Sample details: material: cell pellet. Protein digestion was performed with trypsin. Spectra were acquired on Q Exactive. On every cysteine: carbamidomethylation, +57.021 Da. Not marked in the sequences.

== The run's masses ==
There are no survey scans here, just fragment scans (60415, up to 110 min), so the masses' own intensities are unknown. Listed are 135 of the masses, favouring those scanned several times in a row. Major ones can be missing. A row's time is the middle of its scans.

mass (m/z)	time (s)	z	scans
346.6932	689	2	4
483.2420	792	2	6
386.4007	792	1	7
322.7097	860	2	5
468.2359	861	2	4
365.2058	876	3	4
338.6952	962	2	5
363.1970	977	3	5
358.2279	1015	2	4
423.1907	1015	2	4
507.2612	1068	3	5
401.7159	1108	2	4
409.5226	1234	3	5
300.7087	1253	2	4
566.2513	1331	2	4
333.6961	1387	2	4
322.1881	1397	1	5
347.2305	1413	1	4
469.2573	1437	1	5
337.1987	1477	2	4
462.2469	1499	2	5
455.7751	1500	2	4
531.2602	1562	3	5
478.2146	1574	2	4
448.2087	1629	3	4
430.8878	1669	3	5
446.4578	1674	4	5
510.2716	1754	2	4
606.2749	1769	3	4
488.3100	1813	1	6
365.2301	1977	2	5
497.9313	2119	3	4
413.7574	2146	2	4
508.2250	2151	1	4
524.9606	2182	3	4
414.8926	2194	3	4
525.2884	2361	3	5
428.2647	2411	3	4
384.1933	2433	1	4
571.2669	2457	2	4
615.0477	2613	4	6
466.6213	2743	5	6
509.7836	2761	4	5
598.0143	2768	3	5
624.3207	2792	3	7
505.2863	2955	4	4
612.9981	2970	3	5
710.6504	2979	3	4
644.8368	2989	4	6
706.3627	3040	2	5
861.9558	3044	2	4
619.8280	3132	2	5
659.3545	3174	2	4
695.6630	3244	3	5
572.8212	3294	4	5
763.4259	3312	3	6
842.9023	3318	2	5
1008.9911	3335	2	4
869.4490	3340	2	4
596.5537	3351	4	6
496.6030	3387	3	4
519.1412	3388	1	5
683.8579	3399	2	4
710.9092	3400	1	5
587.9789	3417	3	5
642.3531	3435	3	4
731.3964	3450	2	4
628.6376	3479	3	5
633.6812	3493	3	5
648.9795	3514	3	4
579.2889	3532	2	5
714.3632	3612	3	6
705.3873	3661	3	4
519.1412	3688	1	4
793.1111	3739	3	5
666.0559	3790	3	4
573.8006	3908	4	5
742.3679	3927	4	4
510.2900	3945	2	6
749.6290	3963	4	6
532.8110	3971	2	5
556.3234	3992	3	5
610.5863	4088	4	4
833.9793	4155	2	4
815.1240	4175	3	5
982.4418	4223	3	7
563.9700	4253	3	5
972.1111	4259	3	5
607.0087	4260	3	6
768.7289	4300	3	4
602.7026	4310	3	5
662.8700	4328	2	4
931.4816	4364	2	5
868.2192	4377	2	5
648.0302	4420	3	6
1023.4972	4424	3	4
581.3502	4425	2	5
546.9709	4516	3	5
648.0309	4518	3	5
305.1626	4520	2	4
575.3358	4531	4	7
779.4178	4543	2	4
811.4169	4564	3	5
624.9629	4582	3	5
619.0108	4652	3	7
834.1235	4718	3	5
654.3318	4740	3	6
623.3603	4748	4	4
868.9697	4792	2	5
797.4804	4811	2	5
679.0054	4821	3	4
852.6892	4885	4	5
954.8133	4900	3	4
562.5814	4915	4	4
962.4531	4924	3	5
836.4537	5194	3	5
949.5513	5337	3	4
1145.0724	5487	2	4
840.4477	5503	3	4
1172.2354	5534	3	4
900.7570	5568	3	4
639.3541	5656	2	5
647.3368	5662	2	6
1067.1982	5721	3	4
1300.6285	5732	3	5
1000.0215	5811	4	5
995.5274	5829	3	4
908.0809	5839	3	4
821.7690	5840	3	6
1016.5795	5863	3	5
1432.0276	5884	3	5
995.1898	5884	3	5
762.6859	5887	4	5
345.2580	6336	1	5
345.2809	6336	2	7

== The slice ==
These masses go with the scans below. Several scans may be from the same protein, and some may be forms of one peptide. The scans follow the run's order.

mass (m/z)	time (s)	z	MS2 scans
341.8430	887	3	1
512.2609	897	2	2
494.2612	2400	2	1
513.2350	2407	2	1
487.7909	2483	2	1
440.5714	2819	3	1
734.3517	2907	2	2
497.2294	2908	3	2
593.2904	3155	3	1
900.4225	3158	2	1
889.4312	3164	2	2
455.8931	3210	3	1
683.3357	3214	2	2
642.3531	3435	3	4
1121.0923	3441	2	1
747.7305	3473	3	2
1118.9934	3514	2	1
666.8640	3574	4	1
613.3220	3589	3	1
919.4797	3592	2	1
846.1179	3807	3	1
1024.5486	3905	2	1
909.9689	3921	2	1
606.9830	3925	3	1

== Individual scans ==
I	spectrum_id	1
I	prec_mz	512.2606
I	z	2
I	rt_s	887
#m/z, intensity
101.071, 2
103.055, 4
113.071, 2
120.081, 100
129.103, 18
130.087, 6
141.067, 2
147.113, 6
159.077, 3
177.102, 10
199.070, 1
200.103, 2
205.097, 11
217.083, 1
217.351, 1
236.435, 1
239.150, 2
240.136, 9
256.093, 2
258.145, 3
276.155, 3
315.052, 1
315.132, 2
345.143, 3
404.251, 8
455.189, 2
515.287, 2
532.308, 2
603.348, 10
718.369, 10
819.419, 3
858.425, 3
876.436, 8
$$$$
Explained peaks:
ion	m/z
y1	147.113
y2	276.155
y3	404.251
y4	532.308
y5	603.348
y6	718.369
y7	819.419
y8	876.436
b2	205.097
y1-H2O	129.103
y1-NH3	130.087
y2-H2O	258.145
y4-NH3	515.287
y8-H2O	858.425
a2	177.102
int GT-H2O	141.067
int GT	159.077
int TD-H2O	199.070
int AQ	200.103
int TD	217.083
int DAQ	315.132
Imm-Q	101.071
Imm-F	120.081
Top candidate: FGTDAQKEK (0.99)
From: Cyclohex-1-ene-1-carbonyl-CoA dehydrogenase (bcd, A0A0B7GY05, Treponema phagedenis)

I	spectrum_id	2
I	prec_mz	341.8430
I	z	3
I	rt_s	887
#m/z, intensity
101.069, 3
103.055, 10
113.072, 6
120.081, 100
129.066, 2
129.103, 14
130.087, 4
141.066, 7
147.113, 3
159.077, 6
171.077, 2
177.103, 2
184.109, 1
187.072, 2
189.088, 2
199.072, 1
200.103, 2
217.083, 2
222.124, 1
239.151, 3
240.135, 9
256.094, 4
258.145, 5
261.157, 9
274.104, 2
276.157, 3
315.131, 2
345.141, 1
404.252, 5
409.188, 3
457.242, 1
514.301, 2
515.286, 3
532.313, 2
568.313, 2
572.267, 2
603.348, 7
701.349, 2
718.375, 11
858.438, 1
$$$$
The same neutral mass as scan 1, at another charge and at about the same time. Shared peaks include that scan's y1, y2, y3, y4, y5 and y6.
Explained peaks:
ion	m/z
y1	147.113
y2	276.157
y3	404.252
y4	532.313
y5	603.348
y6	718.375
y1-H2O	129.103
y1-NH3	130.087
y2-H2O	258.145
y4-H2O	514.301
y4-NH3	515.286
y6-NH3	701.349
y8-H2O	858.438
a2	177.103
int GT-H2O	141.066
int GT	159.077
int DA	187.072
int TD-CO	189.088
int TD-H2O	199.072
int AQ	200.103
int TD	217.083
int GTD-H2O	256.094
int GTD	274.104
int DAQ	315.131
int GTDA	345.141
int AQKE	457.242
Imm-F	120.081
Top candidate: FGTDAQKEK (0.99)
From: Cyclohex-1-ene-1-carbonyl-CoA dehydrogenase (bcd, A0A0B7GY05, Treponema phagedenis)

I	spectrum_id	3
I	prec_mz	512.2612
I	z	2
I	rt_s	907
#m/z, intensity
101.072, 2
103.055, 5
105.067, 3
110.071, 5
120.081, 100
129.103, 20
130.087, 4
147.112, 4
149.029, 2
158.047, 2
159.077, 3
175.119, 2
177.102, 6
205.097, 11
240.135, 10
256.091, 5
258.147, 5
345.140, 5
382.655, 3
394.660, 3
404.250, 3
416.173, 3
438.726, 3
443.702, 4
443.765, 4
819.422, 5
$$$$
The same precursor as scan 1 and at about the same time. Shared peaks include that scan's b2, y1, y3 and y7.
Explained peaks:
ion	m/z
y1	147.112
y3	404.250
y7	819.422
y8++	438.726
b2	205.097
y1-H2O	129.103
y1-NH3	130.087
y2-H2O	258.147
a2	177.102
int GT	159.077
int GTDA	345.140
Imm-Q	101.072
Imm-F	120.081
Top candidate: FGTDAQKEK (0.98)
From: Cyclohex-1-ene-1-carbonyl-CoA dehydrogenase (bcd, A0A0B7GY05, Treponema phagedenis)

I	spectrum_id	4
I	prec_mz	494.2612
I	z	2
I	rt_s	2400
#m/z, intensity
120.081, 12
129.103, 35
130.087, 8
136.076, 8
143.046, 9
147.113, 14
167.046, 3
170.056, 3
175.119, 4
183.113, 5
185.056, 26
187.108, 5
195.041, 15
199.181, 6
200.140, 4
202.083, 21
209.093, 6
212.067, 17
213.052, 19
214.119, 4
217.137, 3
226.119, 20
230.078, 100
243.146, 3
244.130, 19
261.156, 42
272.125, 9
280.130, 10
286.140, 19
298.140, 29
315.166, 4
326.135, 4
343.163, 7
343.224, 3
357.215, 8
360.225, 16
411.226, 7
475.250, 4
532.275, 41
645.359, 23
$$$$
Explained peaks:
ion	m/z
y1	147.113
y2	261.156
y3	360.225
y4	475.250
y5	532.275
y6	645.359
b2	230.078
b3	343.163
y1-H2O	129.103
y1-NH3	130.087
y2-H2O	243.146
y2-NH3	244.130
b2-H2O	212.067
b2-NH3	213.052
b3-NH3	326.135
a2	202.083
a3	315.166
int VN	214.119
int GDV	272.125
int LGD	286.140
Top candidate: DNLLGDVNK (0.99)
From: Cyclohex-1-ene-1-carbonyl-CoA dehydrogenase (bcd, A0A0B7GY05, Treponema phagedenis)

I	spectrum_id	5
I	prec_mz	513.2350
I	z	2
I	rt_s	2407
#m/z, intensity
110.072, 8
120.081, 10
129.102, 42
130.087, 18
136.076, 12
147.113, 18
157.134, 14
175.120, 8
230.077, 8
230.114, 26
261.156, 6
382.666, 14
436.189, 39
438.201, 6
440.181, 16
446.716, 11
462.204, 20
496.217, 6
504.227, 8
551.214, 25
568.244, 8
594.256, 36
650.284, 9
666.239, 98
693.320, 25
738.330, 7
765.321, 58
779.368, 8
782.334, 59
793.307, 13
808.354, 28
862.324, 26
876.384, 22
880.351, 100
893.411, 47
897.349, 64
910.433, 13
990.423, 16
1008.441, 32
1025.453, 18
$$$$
Compared with scan 4, this peptide measures about 37.95 Da heavier. Recurring here: that scan's b2, y1 and y2.
Explained peaks:
ion	m/z
y1	147.113
y2	261.156
y8	910.433
b2	230.077
b6	666.239
y1-H2O	129.102
y1-NH3	130.087
y7-NH3	779.368
y8-NH3	893.411
y8-H2O++	446.716
b8-NH3	862.324
precursor-H2O++	504.227
precursor	1025.453
Top candidate: DNLLGDVNK with a calcium ion in place of two protons (+37.947 Da); the site is not settled (0.90)
From: Cyclohex-1-ene-1-carbonyl-CoA dehydrogenase (bcd, A0A0B7GY05, Treponema phagedenis)

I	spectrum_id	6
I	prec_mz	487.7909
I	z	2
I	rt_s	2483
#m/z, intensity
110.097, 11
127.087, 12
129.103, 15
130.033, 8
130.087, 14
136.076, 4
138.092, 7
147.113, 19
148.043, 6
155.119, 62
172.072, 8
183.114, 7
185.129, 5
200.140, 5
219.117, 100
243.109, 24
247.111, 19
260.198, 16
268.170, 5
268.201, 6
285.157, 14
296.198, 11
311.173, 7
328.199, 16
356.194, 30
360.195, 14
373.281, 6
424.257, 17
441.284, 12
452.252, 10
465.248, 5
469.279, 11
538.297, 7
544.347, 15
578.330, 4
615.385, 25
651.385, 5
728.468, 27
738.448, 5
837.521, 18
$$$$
Explained peaks:
ion	m/z
y1	147.113
y2	260.198
y3	373.281
y5	544.347
y6	615.385
y7	728.468
b2	247.111
b3	360.195
y1-H2O	129.103
y1-NH3	130.087
b2-CH4SO	183.114
b3-CH4SO	296.198
b5-CH4SO	424.257
b6-CH4SO	538.297
b7-CH4SO	651.385
a2	219.117
int GN	172.072
int IA	185.129
int AGN	243.109
int GNL	285.157
int IAGN	356.194
Top candidate: M[+15.9949]VIAGNLLK (0.99)
From: Cyclohex-1-ene-1-carbonyl-CoA dehydrogenase (bcd, A0A0B7GY05, Treponema phagedenis)

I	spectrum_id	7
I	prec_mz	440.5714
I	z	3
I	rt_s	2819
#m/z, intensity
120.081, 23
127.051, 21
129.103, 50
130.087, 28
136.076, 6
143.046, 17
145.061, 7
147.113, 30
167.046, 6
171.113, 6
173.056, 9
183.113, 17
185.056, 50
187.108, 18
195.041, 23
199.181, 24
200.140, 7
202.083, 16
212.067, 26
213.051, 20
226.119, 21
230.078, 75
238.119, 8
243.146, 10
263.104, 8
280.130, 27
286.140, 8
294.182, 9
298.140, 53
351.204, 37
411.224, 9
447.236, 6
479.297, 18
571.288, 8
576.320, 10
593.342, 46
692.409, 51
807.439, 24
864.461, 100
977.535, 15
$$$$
Relative to scan 4, this peptide measures about 332.18 Da heavier. The peaks in common include that scan's b2 and y1. Moved by the same mass: that scan's y2 to 593.342 (y5 here), y3 to 692.409 (y6 here), y4 to 807.439 (y7 here), y5 to 864.461 (y8 here).
Explained peaks:
ion	m/z
y1	147.113
y2	294.182
y3	351.204
y4	479.297
y5	593.342
y6	692.409
y7	807.439
y8	864.461
b2	230.078
y1-H2O	129.103
y1-NH3	130.087
y5-NH3	576.320
b2-H2O	212.067
b2-NH3	213.051
a2	202.083
int GD-CO	145.061
int LG	171.113
int GD	173.056
int NK	243.146
int LGD	286.140
int NKGF	447.236
Imm-F	120.081
Top candidate: DNLLGDVNKGFK (0.99)
From: Cyclohex-1-ene-1-carbonyl-CoA dehydrogenase (bcd, A0A0B7GY05, Treponema phagedenis)

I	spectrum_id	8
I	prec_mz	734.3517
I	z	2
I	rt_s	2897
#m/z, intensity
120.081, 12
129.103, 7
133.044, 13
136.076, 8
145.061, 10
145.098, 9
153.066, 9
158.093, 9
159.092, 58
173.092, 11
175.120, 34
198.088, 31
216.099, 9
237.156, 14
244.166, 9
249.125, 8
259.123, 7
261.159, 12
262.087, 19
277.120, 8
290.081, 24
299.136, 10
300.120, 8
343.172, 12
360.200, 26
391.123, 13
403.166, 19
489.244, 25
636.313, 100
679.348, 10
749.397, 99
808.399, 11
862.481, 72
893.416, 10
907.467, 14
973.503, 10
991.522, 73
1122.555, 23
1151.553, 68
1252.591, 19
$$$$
Explained peaks:
ion	m/z
y1	175.120
y3	360.200
y4	489.244
y5	636.313
y6	749.397
y7	862.481
y8	991.522
y9	1151.553
y10	1252.591
b2	145.061
b3	216.099
y1-NH3	158.093
y3-NH3	343.172
b3-H2O	198.088
b4-H2O	299.136
int AT-CO	145.098
int AT	173.092
int FE-CO	249.125
int IF	261.159
int TC	262.087
int FE	277.120
int CE	290.081
int CEL	403.166
Imm-F	120.081
Imm-C(cam)	133.044
Top candidate: GSATCELIFENAR (0.99)
From: Cyclohex-1-ene-1-carbonyl-CoA dehydrogenase (bcd, A0A0B7GY05, Treponema phagedenis)

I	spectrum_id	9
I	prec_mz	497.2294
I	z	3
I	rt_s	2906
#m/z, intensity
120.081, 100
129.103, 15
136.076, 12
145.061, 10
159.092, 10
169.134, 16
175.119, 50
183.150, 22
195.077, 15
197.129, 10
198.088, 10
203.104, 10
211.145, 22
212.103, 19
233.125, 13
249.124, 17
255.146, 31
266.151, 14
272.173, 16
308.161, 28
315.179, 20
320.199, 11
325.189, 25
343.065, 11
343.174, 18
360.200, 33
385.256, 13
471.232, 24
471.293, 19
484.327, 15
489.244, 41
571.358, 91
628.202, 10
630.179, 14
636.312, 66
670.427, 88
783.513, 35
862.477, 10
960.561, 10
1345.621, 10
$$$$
Against scan 8, this peptide measures about 21.98 Da heavier. Shared peaks include scan 8's b2, y1, y3, y4, y5 and y7.
Explained peaks:
ion	m/z
y1	175.119
y3	360.200
y4	489.244
y5	636.312
y7	862.477
y11	1345.621
b2	145.061
b6	628.202
y3-NH3	343.174
y4-H2O	471.232
b3-H2O	198.088
Imm-F	120.081
Top candidate: GSATCELIFENAR + a sodium ion in place of a proton (+21.982 Da) (site open) (0.90)
From: Cyclohex-1-ene-1-carbonyl-CoA dehydrogenase (bcd, A0A0B7GY05, Treponema phagedenis)

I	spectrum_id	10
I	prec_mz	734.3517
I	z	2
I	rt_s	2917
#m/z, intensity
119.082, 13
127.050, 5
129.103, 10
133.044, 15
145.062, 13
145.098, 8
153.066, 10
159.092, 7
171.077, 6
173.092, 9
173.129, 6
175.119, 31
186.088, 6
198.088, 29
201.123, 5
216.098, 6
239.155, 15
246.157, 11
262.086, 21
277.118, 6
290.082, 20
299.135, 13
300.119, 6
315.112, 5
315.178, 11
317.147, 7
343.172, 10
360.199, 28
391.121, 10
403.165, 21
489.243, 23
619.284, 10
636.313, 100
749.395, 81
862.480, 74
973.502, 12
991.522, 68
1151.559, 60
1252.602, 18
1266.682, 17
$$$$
Same precursor as scan 8 and at about the same time. Shared peaks include scan 8's y3, y4, y5, y6, y7, y8, y9 and y10.
Explained peaks:
ion	m/z
y1	175.119
y2	246.157
y3	360.199
y4	489.243
y5	636.313
y6	749.395
y7	862.480
y8	991.522
y9	1151.559
y10	1252.602
b2	145.062
b3	216.098
b4	317.147
y3-NH3	343.172
y5-NH3	619.284
y8-H2O	973.502
b2-H2O	127.050
b3-H2O	198.088
b4-H2O	299.135
int AT-CO	145.098
int AT	173.092
int NA	186.088
int TC	262.086
int FE	277.118
int CE	290.082
int CEL	403.165
Imm-C(cam)	133.044
Top candidate: GSATCELIFENAR (0.99)
From: Cyclohex-1-ene-1-carbonyl-CoA dehydrogenase (bcd, A0A0B7GY05, Treponema phagedenis)

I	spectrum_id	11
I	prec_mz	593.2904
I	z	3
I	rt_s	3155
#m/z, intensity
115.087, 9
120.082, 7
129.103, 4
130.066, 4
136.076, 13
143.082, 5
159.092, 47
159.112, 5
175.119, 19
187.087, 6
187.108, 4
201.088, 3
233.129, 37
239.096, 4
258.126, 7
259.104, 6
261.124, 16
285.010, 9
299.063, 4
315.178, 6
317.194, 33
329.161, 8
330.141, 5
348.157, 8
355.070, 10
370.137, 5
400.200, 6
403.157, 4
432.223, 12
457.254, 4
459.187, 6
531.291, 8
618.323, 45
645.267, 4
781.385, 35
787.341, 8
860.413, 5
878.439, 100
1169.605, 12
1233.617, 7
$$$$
Explained peaks:
ion	m/z
y1	175.119
y3	317.194
y4	432.223
y5	531.291
y6	618.323
y7	781.385
y8	878.439
b2	143.082
b3	329.161
b4	400.200
b8	787.341
a2	115.087
int SV-CO	159.112
int SV	187.108
int AE	201.088
int PY-CO	233.129
int AW	258.126
int SNG	259.104
int PY	261.124
int PYS	348.157
Imm-Y	136.076
Imm-W	159.092
Top candidate: AAWAESNGLPYSVDAAR (0.99)
From: Cyclohex-1-ene-1-carbonyl-CoA dehydrogenase (bcd, A0A0B7GY05, Treponema phagedenis)

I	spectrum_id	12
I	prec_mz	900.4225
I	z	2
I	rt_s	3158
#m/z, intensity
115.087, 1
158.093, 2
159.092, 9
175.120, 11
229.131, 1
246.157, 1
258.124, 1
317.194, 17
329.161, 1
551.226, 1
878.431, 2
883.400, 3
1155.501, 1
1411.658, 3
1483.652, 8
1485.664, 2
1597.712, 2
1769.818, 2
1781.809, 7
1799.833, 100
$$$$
Explained peaks:
ion	m/z
y1	175.120
y2	246.157
y3	317.194
y8	878.431
b3	329.161
b5	551.226
b14	1483.652
y1-NH3	158.093
y2-NH3	229.131
a2	115.087
precursor	1799.833
Imm-W	159.092
Top candidate: AAWAESNGLPYSVDAAR with a sodium ion in place of a proton (+21.982 Da) (unlocalised) (0.40); else something else (0.60)
From: Cyclohex-1-ene-1-carbonyl-CoA dehydrogenase (bcd, A0A0B7GY05, Treponema phagedenis), if the peptide is right

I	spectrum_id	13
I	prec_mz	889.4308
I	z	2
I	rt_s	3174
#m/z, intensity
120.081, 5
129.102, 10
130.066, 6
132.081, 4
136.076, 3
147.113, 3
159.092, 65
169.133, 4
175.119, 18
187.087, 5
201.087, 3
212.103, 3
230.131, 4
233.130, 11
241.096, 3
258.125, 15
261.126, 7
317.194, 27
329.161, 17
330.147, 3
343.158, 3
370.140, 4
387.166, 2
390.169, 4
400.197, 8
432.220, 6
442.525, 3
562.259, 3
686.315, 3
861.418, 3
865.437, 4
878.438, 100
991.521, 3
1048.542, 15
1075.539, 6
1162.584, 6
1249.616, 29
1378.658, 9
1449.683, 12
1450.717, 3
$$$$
The same neutral mass as scan 11, in a different charge state and at about the same time. Recurring here: that scan's b3, b4, y1, y3, y4 and y8.
Explained peaks:
ion	m/z
y1	175.119
y3	317.194
y4	432.220
y8	878.438
y9	991.521
y10	1048.542
y11	1162.584
y12	1249.616
y13	1378.658
b3	329.161
b4	400.197
y8-NH3	861.418
int AE	201.087
int AW-CO	230.131
int PY-CO	233.130
int AW	258.125
int PY	261.126
int WAE	387.166
Imm-Y	136.076
Imm-W	159.092
Top candidate: AAWAESNGLPYSVDAAR (0.98)
From: Cyclohex-1-ene-1-carbonyl-CoA dehydrogenase (bcd, A0A0B7GY05, Treponema phagedenis)

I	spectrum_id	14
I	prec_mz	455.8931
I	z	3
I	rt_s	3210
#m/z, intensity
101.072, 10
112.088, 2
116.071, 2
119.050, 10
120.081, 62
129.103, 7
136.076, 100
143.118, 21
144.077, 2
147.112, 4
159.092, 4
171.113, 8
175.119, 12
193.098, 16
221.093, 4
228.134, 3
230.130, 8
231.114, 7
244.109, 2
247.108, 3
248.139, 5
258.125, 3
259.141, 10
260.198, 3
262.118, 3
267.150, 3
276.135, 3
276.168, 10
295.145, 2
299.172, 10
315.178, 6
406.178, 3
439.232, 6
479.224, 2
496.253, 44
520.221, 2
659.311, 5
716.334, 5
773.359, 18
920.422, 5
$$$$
Explained peaks:
ion	m/z
y1	175.119
y2	276.168
y3	439.232
y4	496.253
y5	659.311
y6	716.334
y7	773.359
y8	920.422
b2	171.113
b3	299.172
y2-NH3	259.141
y4-NH3	479.224
a2	143.118
int GY-CO	193.098
int GY	221.093
int VQ	228.134
int QF-CO	248.139
int FGG	262.118
int FF-CO	267.150
int QF	276.135
int FF	295.145
Imm-Q	101.072
Imm-R-NH3	112.088
Imm-F	120.081
Imm-Y	136.076
Top candidate: AVQFFGGYGYTR (0.99)
From: Cyclohex-1-ene-1-carbonyl-CoA dehydrogenase (bcd, A0A0B7GY05, Treponema phagedenis)

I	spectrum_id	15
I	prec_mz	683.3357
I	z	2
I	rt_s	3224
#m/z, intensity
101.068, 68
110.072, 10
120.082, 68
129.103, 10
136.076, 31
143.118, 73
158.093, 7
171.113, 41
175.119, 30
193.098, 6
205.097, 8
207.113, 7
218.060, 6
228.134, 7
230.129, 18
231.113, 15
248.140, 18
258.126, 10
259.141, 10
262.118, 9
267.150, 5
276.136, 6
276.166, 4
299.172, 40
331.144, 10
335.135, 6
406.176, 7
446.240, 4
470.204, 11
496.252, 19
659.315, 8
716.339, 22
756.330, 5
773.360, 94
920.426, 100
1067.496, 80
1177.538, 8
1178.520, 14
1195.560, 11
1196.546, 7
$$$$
Same neutral mass as scan 14, at another charge and at about the same time. The peaks in common include scan 14's b3, y1, y2, y4, y5, y6, y7 and y8.
Explained peaks:
ion	m/z
y1	175.119
y2	276.166
y4	496.252
y5	659.315
y6	716.339
y7	773.360
y8	920.426
y9	1067.496
y10	1195.560
b2	171.113
b3	299.172
b4	446.240
y1-NH3	158.093
y2-NH3	259.141
y7-NH3	756.330
y10-H2O	1177.538
y10-NH3	1178.520
a2	143.118
int FG	205.097
int VQ	228.134
int QF-CO	248.140
int FGG	262.118
int QF	276.136
int GGYG	335.135
Imm-F	120.082
Imm-Y	136.076
Top candidate: AVQFFGGYGYTR (0.99)
From: Cyclohex-1-ene-1-carbonyl-CoA dehydrogenase (bcd, A0A0B7GY05, Treponema phagedenis)

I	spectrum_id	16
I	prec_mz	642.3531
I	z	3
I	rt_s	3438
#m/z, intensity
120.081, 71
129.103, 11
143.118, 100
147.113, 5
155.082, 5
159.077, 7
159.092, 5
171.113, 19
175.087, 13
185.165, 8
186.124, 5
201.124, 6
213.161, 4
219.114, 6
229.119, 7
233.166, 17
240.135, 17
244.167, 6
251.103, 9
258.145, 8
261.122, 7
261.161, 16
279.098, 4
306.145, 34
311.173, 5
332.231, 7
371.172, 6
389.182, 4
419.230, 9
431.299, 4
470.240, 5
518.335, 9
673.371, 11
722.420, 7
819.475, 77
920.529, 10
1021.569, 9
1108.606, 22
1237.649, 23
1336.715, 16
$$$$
Explained peaks:
ion	m/z
y1	147.113
y3	332.231
y4	431.299
y5	518.335
y7	722.420
y8	819.475
y9	920.529
y10	1021.569
y11	1108.606
y12	1237.649
y13	1336.715
b2	171.113
b3	258.145
y1-H2O	129.103
b3-H2O	240.135
b4-H2O	311.173
a2	143.118
int PG	155.082
int SA	159.077
int IV-CO	185.165
int GK	186.124
int IS	201.124
int IV	213.161
int AF	219.114
int VE	229.119
int FI-CO	233.166
int FI	261.161
int SAF	306.145
int PGFS	389.182
int ISAF	419.230
Imm-F	120.081
Top candidate: GISAFIVESTTPGFSVGKK (0.99)
From: Cyclohex-1-ene-1-carbonyl-CoA dehydrogenase (bcd, A0A0B7GY05, Treponema phagedenis)

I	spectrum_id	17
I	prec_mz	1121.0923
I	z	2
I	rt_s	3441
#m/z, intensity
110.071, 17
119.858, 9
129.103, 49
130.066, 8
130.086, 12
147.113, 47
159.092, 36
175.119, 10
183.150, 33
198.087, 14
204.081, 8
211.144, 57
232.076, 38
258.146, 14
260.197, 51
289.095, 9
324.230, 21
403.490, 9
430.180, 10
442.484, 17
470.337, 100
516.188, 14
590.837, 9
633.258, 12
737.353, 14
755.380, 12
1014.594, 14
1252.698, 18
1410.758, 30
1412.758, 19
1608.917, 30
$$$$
Explained peaks:
ion	m/z
y1	147.113
y2	260.197
y4	470.337
y9	1014.594
y11	1252.698
y13	1410.758
y15	1608.917
b2	232.076
b3	289.095
b7	633.258
y1-H2O	129.103
y1-NH3	130.086
b6-H2O	516.188
a2	204.081
int PI-CO	183.150
int PI	211.144
int TGV	258.146
int PIL	324.230
Imm-H	110.071
Imm-W	159.092
Top candidate: ACGSTGVVVSAHTSLGTWPILK (0.90)
From: Cyclohex-1-ene-1-carbonyl-CoA dehydrogenase (bcd, A0A0B7GY05, Treponema phagedenis)

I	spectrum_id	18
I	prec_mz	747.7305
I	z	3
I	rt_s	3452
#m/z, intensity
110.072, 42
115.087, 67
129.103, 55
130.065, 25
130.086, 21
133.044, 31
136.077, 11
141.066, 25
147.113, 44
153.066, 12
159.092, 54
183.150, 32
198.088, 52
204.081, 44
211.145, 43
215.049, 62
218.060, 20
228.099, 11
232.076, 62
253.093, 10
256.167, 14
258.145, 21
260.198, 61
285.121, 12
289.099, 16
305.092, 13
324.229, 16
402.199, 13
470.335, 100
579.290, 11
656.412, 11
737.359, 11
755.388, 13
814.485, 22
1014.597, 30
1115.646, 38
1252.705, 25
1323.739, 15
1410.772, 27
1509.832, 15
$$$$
Same neutral mass as scan 17, in a different charge state and at about the same time. Recurring here: scan 17's b2, b3, y1, y2, y4, y9, y11 and y13.
Explained peaks:
ion	m/z
y1	147.113
y2	260.198
y4	470.335
y5	656.412
y7	814.485
y9	1014.597
y10	1115.646
y11	1252.705
y12	1323.739
y13	1410.772
y14	1509.832
b2	232.076
b3	289.099
y1-H2O	129.103
y1-NH3	130.086
a2	204.081
int PI-CO	183.150
int PI	211.145
int CG	218.060
int GVV	256.167
int TGV	258.145
int CGS	305.092
int PIL	324.229
Imm-H	110.072
Imm-C(cam)	133.044
Imm-W	159.092
Top candidate: ACGSTGVVVSAHTSLGTWPILK (0.99)
From: Cyclohex-1-ene-1-carbonyl-CoA dehydrogenase (bcd, A0A0B7GY05, Treponema phagedenis)

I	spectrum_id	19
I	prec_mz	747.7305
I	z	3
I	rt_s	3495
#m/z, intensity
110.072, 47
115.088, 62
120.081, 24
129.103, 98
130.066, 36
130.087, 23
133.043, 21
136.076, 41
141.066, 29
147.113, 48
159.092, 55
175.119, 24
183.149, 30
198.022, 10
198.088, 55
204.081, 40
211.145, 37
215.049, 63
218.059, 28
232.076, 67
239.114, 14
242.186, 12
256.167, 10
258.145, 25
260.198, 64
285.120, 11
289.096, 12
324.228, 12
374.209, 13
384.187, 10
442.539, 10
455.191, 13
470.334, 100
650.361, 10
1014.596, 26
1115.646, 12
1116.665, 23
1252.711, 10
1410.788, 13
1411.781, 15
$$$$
Same precursor as scan 18. Shared peaks include scan 18's b3, y1, y2, y4, y9, y10, y11 and y13.
Explained peaks:
ion	m/z
y1	147.113
y2	260.198
y4	470.334
y9	1014.596
y10	1115.646
y11	1252.711
y13	1410.788
b2	232.076
b3	289.096
y1-H2O	129.103
y1-NH3	130.087
y2-H2O	242.186
a2	204.081
int PI-CO	183.149
int PI	211.145
int CG	218.059
int HT	239.114
int GVV	256.167
int TGV	258.145
int PIL	324.228
Imm-H	110.072
Imm-C(cam)	133.043
Imm-W	159.092
y13 M+1	1411.781
Top candidate: ACGSTGVVVSAHTSLGTWPILK (0.90)
From: Cyclohex-1-ene-1-carbonyl-CoA dehydrogenase (bcd, A0A0B7GY05, Treponema phagedenis)

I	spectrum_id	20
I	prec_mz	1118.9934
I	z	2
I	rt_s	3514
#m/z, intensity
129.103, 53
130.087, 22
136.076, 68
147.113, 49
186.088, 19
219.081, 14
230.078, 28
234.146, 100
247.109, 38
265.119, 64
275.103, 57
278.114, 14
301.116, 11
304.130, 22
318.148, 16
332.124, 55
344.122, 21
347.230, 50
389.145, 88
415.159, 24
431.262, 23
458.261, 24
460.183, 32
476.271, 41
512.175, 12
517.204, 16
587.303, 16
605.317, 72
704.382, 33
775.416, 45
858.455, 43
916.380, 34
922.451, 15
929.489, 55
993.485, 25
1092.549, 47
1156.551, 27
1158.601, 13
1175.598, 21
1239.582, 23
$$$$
Explained peaks:
ion	m/z
y1	147.113
y2	234.146
y3	347.230
y4	476.271
y5	605.317
y6	704.382
y7	775.416
y8	922.451
y9	993.485
y10	1156.551
y1-H2O	129.103
y1-NH3	130.087
y4-H2O	458.261
y5-H2O	587.303
y8-CH4SO	858.455
y9-CH4SO	929.489
b2-H2O	275.103
b3-H2O	332.124
b4-H2O	389.145
b5-H2O	460.183
b6-H2O	517.204
b10-H2O	916.380
a2	265.119
int GGA	186.088
int AM[+15.9949]	219.081
int DN	230.078
int YGG	278.114
int AGGD	301.116
int M[+15.9949]AV	318.148
int GGDN	344.122
Imm-Y	136.076
Top candidate: EYGGAGGDNLM[+15.9949]YAM[+15.9949]AVEELSK (0.99)
From: Cyclohex-1-ene-1-carbonyl-CoA dehydrogenase (bcd, A0A0B7GY05, Treponema phagedenis)

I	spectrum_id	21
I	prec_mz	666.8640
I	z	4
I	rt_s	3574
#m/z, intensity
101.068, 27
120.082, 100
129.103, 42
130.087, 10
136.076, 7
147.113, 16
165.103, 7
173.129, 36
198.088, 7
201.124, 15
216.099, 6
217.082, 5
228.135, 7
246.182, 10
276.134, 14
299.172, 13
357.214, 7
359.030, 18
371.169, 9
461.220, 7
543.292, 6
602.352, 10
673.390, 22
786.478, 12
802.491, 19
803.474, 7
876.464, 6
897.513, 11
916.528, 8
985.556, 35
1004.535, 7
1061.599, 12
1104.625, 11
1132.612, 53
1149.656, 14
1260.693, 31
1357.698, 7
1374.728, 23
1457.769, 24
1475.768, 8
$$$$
Explained peaks:
ion	m/z
y1	147.113
y2	246.182
y5	602.352
y6	673.390
y7	786.478
y9	1061.599
b9	985.556
b10	1132.612
b11	1260.693
b12	1374.728
b13	1475.768
y1-H2O	129.103
y1-NH3	130.087
y3-H2O	357.214
y8-NH3	897.513
b12-NH3	1357.698
b13-H2O	1457.769
int IS-CO	173.129
int NT-H2O	198.088
int IS	201.124
int NT	216.099
int NL	228.135
int QF	276.134
int LAN	299.172
Imm-F	120.082
Top candidate: KQFGRPISAFQNTQFQLANLEVK (0.99)
From: Cyclohex-1-ene-1-carbonyl-CoA dehydrogenase (bcd, A0A0B7GY05, Treponema phagedenis)

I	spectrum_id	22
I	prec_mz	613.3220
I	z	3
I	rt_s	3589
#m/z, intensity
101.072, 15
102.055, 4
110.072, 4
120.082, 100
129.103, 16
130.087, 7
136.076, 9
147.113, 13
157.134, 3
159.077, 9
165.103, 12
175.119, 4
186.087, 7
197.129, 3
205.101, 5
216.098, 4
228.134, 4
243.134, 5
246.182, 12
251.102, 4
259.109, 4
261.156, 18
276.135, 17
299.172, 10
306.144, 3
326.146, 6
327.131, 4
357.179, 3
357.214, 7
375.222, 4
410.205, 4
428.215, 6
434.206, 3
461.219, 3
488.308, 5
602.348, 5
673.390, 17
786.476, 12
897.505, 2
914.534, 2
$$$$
Compared with scan 21, the neutral mass is about 826.48 Da lighter. The peaks in common include that scan's y1, y2, y5, y6 and y7. Moved by the same mass: scan 21's b9 to 159.077 (b2 here), b11 to 434.206 (b4 here).
Explained peaks:
ion	m/z
y1	147.113
y2	246.182
y3	375.222
y4	488.308
y5	602.348
y6	673.390
y7	786.476
y8	914.534
b2	159.077
b3	306.144
b4	434.206
y1-H2O	129.103
y1-NH3	130.087
y3-H2O	357.214
y8-NH3	897.505
int AN	186.087
int NT	216.098
int NL	228.134
int LE	243.134
int FQ	276.135
int LAN	299.172
int NLE	357.179
int ANLE	428.215
int AFQN	461.219
Imm-Q	101.072
Imm-E	102.055
Imm-F	120.082
Top candidate: SAFQNTQFQLANLEVK (0.99)
From: Cyclohex-1-ene-1-carbonyl-CoA dehydrogenase (bcd, A0A0B7GY05, Treponema phagedenis)

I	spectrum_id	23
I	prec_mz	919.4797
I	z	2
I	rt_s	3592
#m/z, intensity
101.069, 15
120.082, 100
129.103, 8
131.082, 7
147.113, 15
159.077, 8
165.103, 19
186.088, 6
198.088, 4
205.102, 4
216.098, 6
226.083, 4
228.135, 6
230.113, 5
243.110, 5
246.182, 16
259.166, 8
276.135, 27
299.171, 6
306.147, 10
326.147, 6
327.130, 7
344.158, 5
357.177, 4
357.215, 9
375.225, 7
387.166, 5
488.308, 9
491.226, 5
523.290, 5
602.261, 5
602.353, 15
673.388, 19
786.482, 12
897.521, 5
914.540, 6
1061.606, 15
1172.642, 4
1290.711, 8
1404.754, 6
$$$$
The same neutral mass as scan 22, at another charge and at about the same time. The peaks in common include scan 22's y1, y2, y3, y4, y5, y6, y7 and y8.
Explained peaks:
ion	m/z
y1	147.113
y2	246.182
y3	375.225
y4	488.308
y5	602.353
y6	673.388
y7	786.482
y8	914.540
y9	1061.606
y11	1290.711
y12	1404.754
b2	159.077
b3	306.147
y1-H2O	129.103
y3-H2O	357.215
y8-NH3	897.521
y10-NH3	1172.642
a2	131.082
int AN	186.088
int NT-H2O	198.088
int NT	216.098
int NL	228.135
int TQ	230.113
int QN	243.110
int FQ	276.135
int LAN	299.171
int QNT-H2O	326.147
int QNT	344.158
int NLE	357.177
int FQNT	491.226
Imm-F	120.082
Top candidate: SAFQNTQFQLANLEVK (0.99)
From: Cyclohex-1-ene-1-carbonyl-CoA dehydrogenase (bcd, A0A0B7GY05, Treponema phagedenis)

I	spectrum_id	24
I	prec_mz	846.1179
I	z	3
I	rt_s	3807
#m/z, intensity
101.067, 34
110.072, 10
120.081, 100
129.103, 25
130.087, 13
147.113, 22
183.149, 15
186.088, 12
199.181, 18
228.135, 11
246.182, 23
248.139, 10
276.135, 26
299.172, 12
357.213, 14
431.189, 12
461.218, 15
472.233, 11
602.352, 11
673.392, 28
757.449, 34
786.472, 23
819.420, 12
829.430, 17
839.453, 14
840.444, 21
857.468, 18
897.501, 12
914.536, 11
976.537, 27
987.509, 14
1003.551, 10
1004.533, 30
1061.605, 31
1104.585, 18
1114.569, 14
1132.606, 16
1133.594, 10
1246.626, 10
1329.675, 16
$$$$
Against scan 21, the neutral mass is about 128.10 Da lighter. Recurring here: that scan's y1, y2, y5, y6, y7 and y9. Shifted by that mass: scan 21's b9 to 857.468 (b8 here), b10 to 1004.533 (b9 here), b11 to 1132.606 (b10 here), b12 to 1246.626 (b11 here).
Explained peaks:
ion	m/z
y1	147.113
y2	246.182
y5	602.352
y6	673.392
y7	786.472
y8	914.536
y9	1061.605
y14++	840.444
b2	276.135
b8	857.468
b9	1004.533
b10	1132.606
b11	1246.626
y1-H2O	129.103
y1-NH3	130.087
y3-H2O	357.213
y8-NH3	897.501
b4-NH3	472.233
b8-H2O	839.453
b9-NH3	987.509
b10-H2O	1114.569
b12-H2O	1329.675
a2	248.139
a9	976.537
int AN	186.088
int NL	228.135
int LAN	299.172
int AFQN	461.218
Imm-F	120.081
Top candidate: QFGRPISAFQNTQFQLANLEVK (0.99)
From: Cyclohex-1-ene-1-carbonyl-CoA dehydrogenase (bcd, A0A0B7GY05, Treponema phagedenis)

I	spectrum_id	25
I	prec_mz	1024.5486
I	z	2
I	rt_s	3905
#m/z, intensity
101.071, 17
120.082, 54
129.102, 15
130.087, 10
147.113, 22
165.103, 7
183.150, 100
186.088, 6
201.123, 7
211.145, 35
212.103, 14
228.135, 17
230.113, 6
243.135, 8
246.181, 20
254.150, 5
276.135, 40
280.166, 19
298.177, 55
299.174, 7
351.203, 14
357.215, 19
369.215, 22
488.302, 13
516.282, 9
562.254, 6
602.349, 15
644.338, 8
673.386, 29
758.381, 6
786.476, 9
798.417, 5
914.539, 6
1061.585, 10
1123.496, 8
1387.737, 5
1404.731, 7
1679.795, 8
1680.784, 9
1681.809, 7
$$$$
Relative to scan 23, the neutral mass is about 210.14 Da heavier. Shared peaks include that scan's y2, y4, y5, y6, y7, y8, y9 and y12. Moved by the same mass: that scan's b2 to 369.215 (b4 here), b3 to 516.282 (b5 here).
Explained peaks:
ion	m/z
y1	147.113
y2	246.181
y4	488.302
y5	602.349
y6	673.386
y7	786.476
y8	914.539
y9	1061.585
y12	1404.731
b2	211.145
b3	298.177
b4	369.215
b5	516.282
b6	644.338
b7	758.381
y1-H2O	129.102
y1-NH3	130.087
y3-H2O	357.215
y12-NH3	1387.737
b3-H2O	280.166
b4-H2O	351.203
a2	183.150
int AN	186.088
int IS	201.123
int TQ-H2O	212.103
int NL	228.135
int TQ	230.113
int LE	243.135
int FQ	276.135
Imm-Q	101.071
Imm-F	120.082
Top candidate: PISAFQNTQFQLANLEVK (0.99)
From: Cyclohex-1-ene-1-carbonyl-CoA dehydrogenase (bcd, A0A0B7GY05, Treponema phagedenis)

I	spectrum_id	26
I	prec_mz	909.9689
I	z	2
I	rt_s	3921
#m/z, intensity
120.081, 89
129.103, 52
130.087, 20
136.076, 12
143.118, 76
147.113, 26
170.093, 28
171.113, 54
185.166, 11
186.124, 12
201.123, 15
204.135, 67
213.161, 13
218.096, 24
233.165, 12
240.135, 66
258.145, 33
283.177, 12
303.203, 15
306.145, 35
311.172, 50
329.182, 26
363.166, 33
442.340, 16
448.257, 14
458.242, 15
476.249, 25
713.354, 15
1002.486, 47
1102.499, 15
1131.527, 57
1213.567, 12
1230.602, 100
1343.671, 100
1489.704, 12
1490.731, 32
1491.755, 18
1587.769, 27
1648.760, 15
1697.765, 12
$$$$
Explained peaks: none
Top candidate: unidentified

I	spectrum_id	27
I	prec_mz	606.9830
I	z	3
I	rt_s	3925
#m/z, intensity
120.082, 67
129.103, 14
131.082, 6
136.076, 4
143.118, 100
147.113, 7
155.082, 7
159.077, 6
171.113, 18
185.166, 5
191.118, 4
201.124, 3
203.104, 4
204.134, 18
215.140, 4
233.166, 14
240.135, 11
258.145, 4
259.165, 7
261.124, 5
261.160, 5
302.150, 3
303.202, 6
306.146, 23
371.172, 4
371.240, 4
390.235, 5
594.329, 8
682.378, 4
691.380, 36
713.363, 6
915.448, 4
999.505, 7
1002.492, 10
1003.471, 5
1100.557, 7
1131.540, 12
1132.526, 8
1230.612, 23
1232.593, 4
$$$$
Explained peaks: none
Top candidate: unknown

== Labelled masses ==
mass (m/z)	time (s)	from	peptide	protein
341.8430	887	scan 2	FGTDAQKEK	bcd
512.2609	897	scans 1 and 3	FGTDAQKEK	bcd
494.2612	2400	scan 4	DNLLGDVNK	bcd
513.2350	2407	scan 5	DNLLGDVNK plus a calcium ion in place of two protons (+37.947 Da), site not determined	bcd
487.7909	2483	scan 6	M[+15.9949]VIAGNLLK	bcd
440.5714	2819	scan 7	DNLLGDVNKGFK	bcd
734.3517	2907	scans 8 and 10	GSATCELIFENAR	bcd
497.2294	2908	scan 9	GSATCELIFENAR plus a sodium ion in place of a proton (+21.982 Da), site not determined	bcd
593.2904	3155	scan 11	AAWAESNGLPYSVDAAR	bcd
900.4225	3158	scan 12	AAWAESNGLPYSVDAAR, carrying a sodium ion in place of a proton (+21.982 Da) at an undetermined site (only a guess)	bcd, if the peptide is right
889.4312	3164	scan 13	AAWAESNGLPYSVDAAR	bcd
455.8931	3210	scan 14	AVQFFGGYGYTR	bcd
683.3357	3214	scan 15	AVQFFGGYGYTR	bcd
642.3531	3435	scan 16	GISAFIVESTTPGFSVGKK	bcd
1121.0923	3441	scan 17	ACGSTGVVVSAHTSLGTWPILK	bcd
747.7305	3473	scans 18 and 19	ACGSTGVVVSAHTSLGTWPILK	bcd
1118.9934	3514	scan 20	EYGGAGGDNLM[+15.9949]YAM[+15.9949]AVEELSK	bcd
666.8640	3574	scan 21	KQFGRPISAFQNTQFQLANLEVK	bcd
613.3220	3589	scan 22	SAFQNTQFQLANLEVK	bcd
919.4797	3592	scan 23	SAFQNTQFQLANLEVK	bcd
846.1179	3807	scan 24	QFGRPISAFQNTQFQLANLEVK	bcd
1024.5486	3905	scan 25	PISAFQNTQFQLANLEVK	bcd
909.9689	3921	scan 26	unknown	-
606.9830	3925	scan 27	unknown	-

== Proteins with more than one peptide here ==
- Scans 1, 2, 3, 4, 5, 6, 7, 8, 9, 10, 11, 13, 14, 15, 16, 17, 18, 19, 20, 21, 22, 23, 24 and 25: 14 peptides of Cyclohex-1-ene-1-carbonyl-CoA dehydrogenase (bcd, A0A0B7GY05, Treponema phagedenis). These scans cover residues 58-109, 182-200, 208-220, 224-235, 271-293, 304-320, 336-347 and 373-381 of its 381 residues. Scan 12 may belong here too.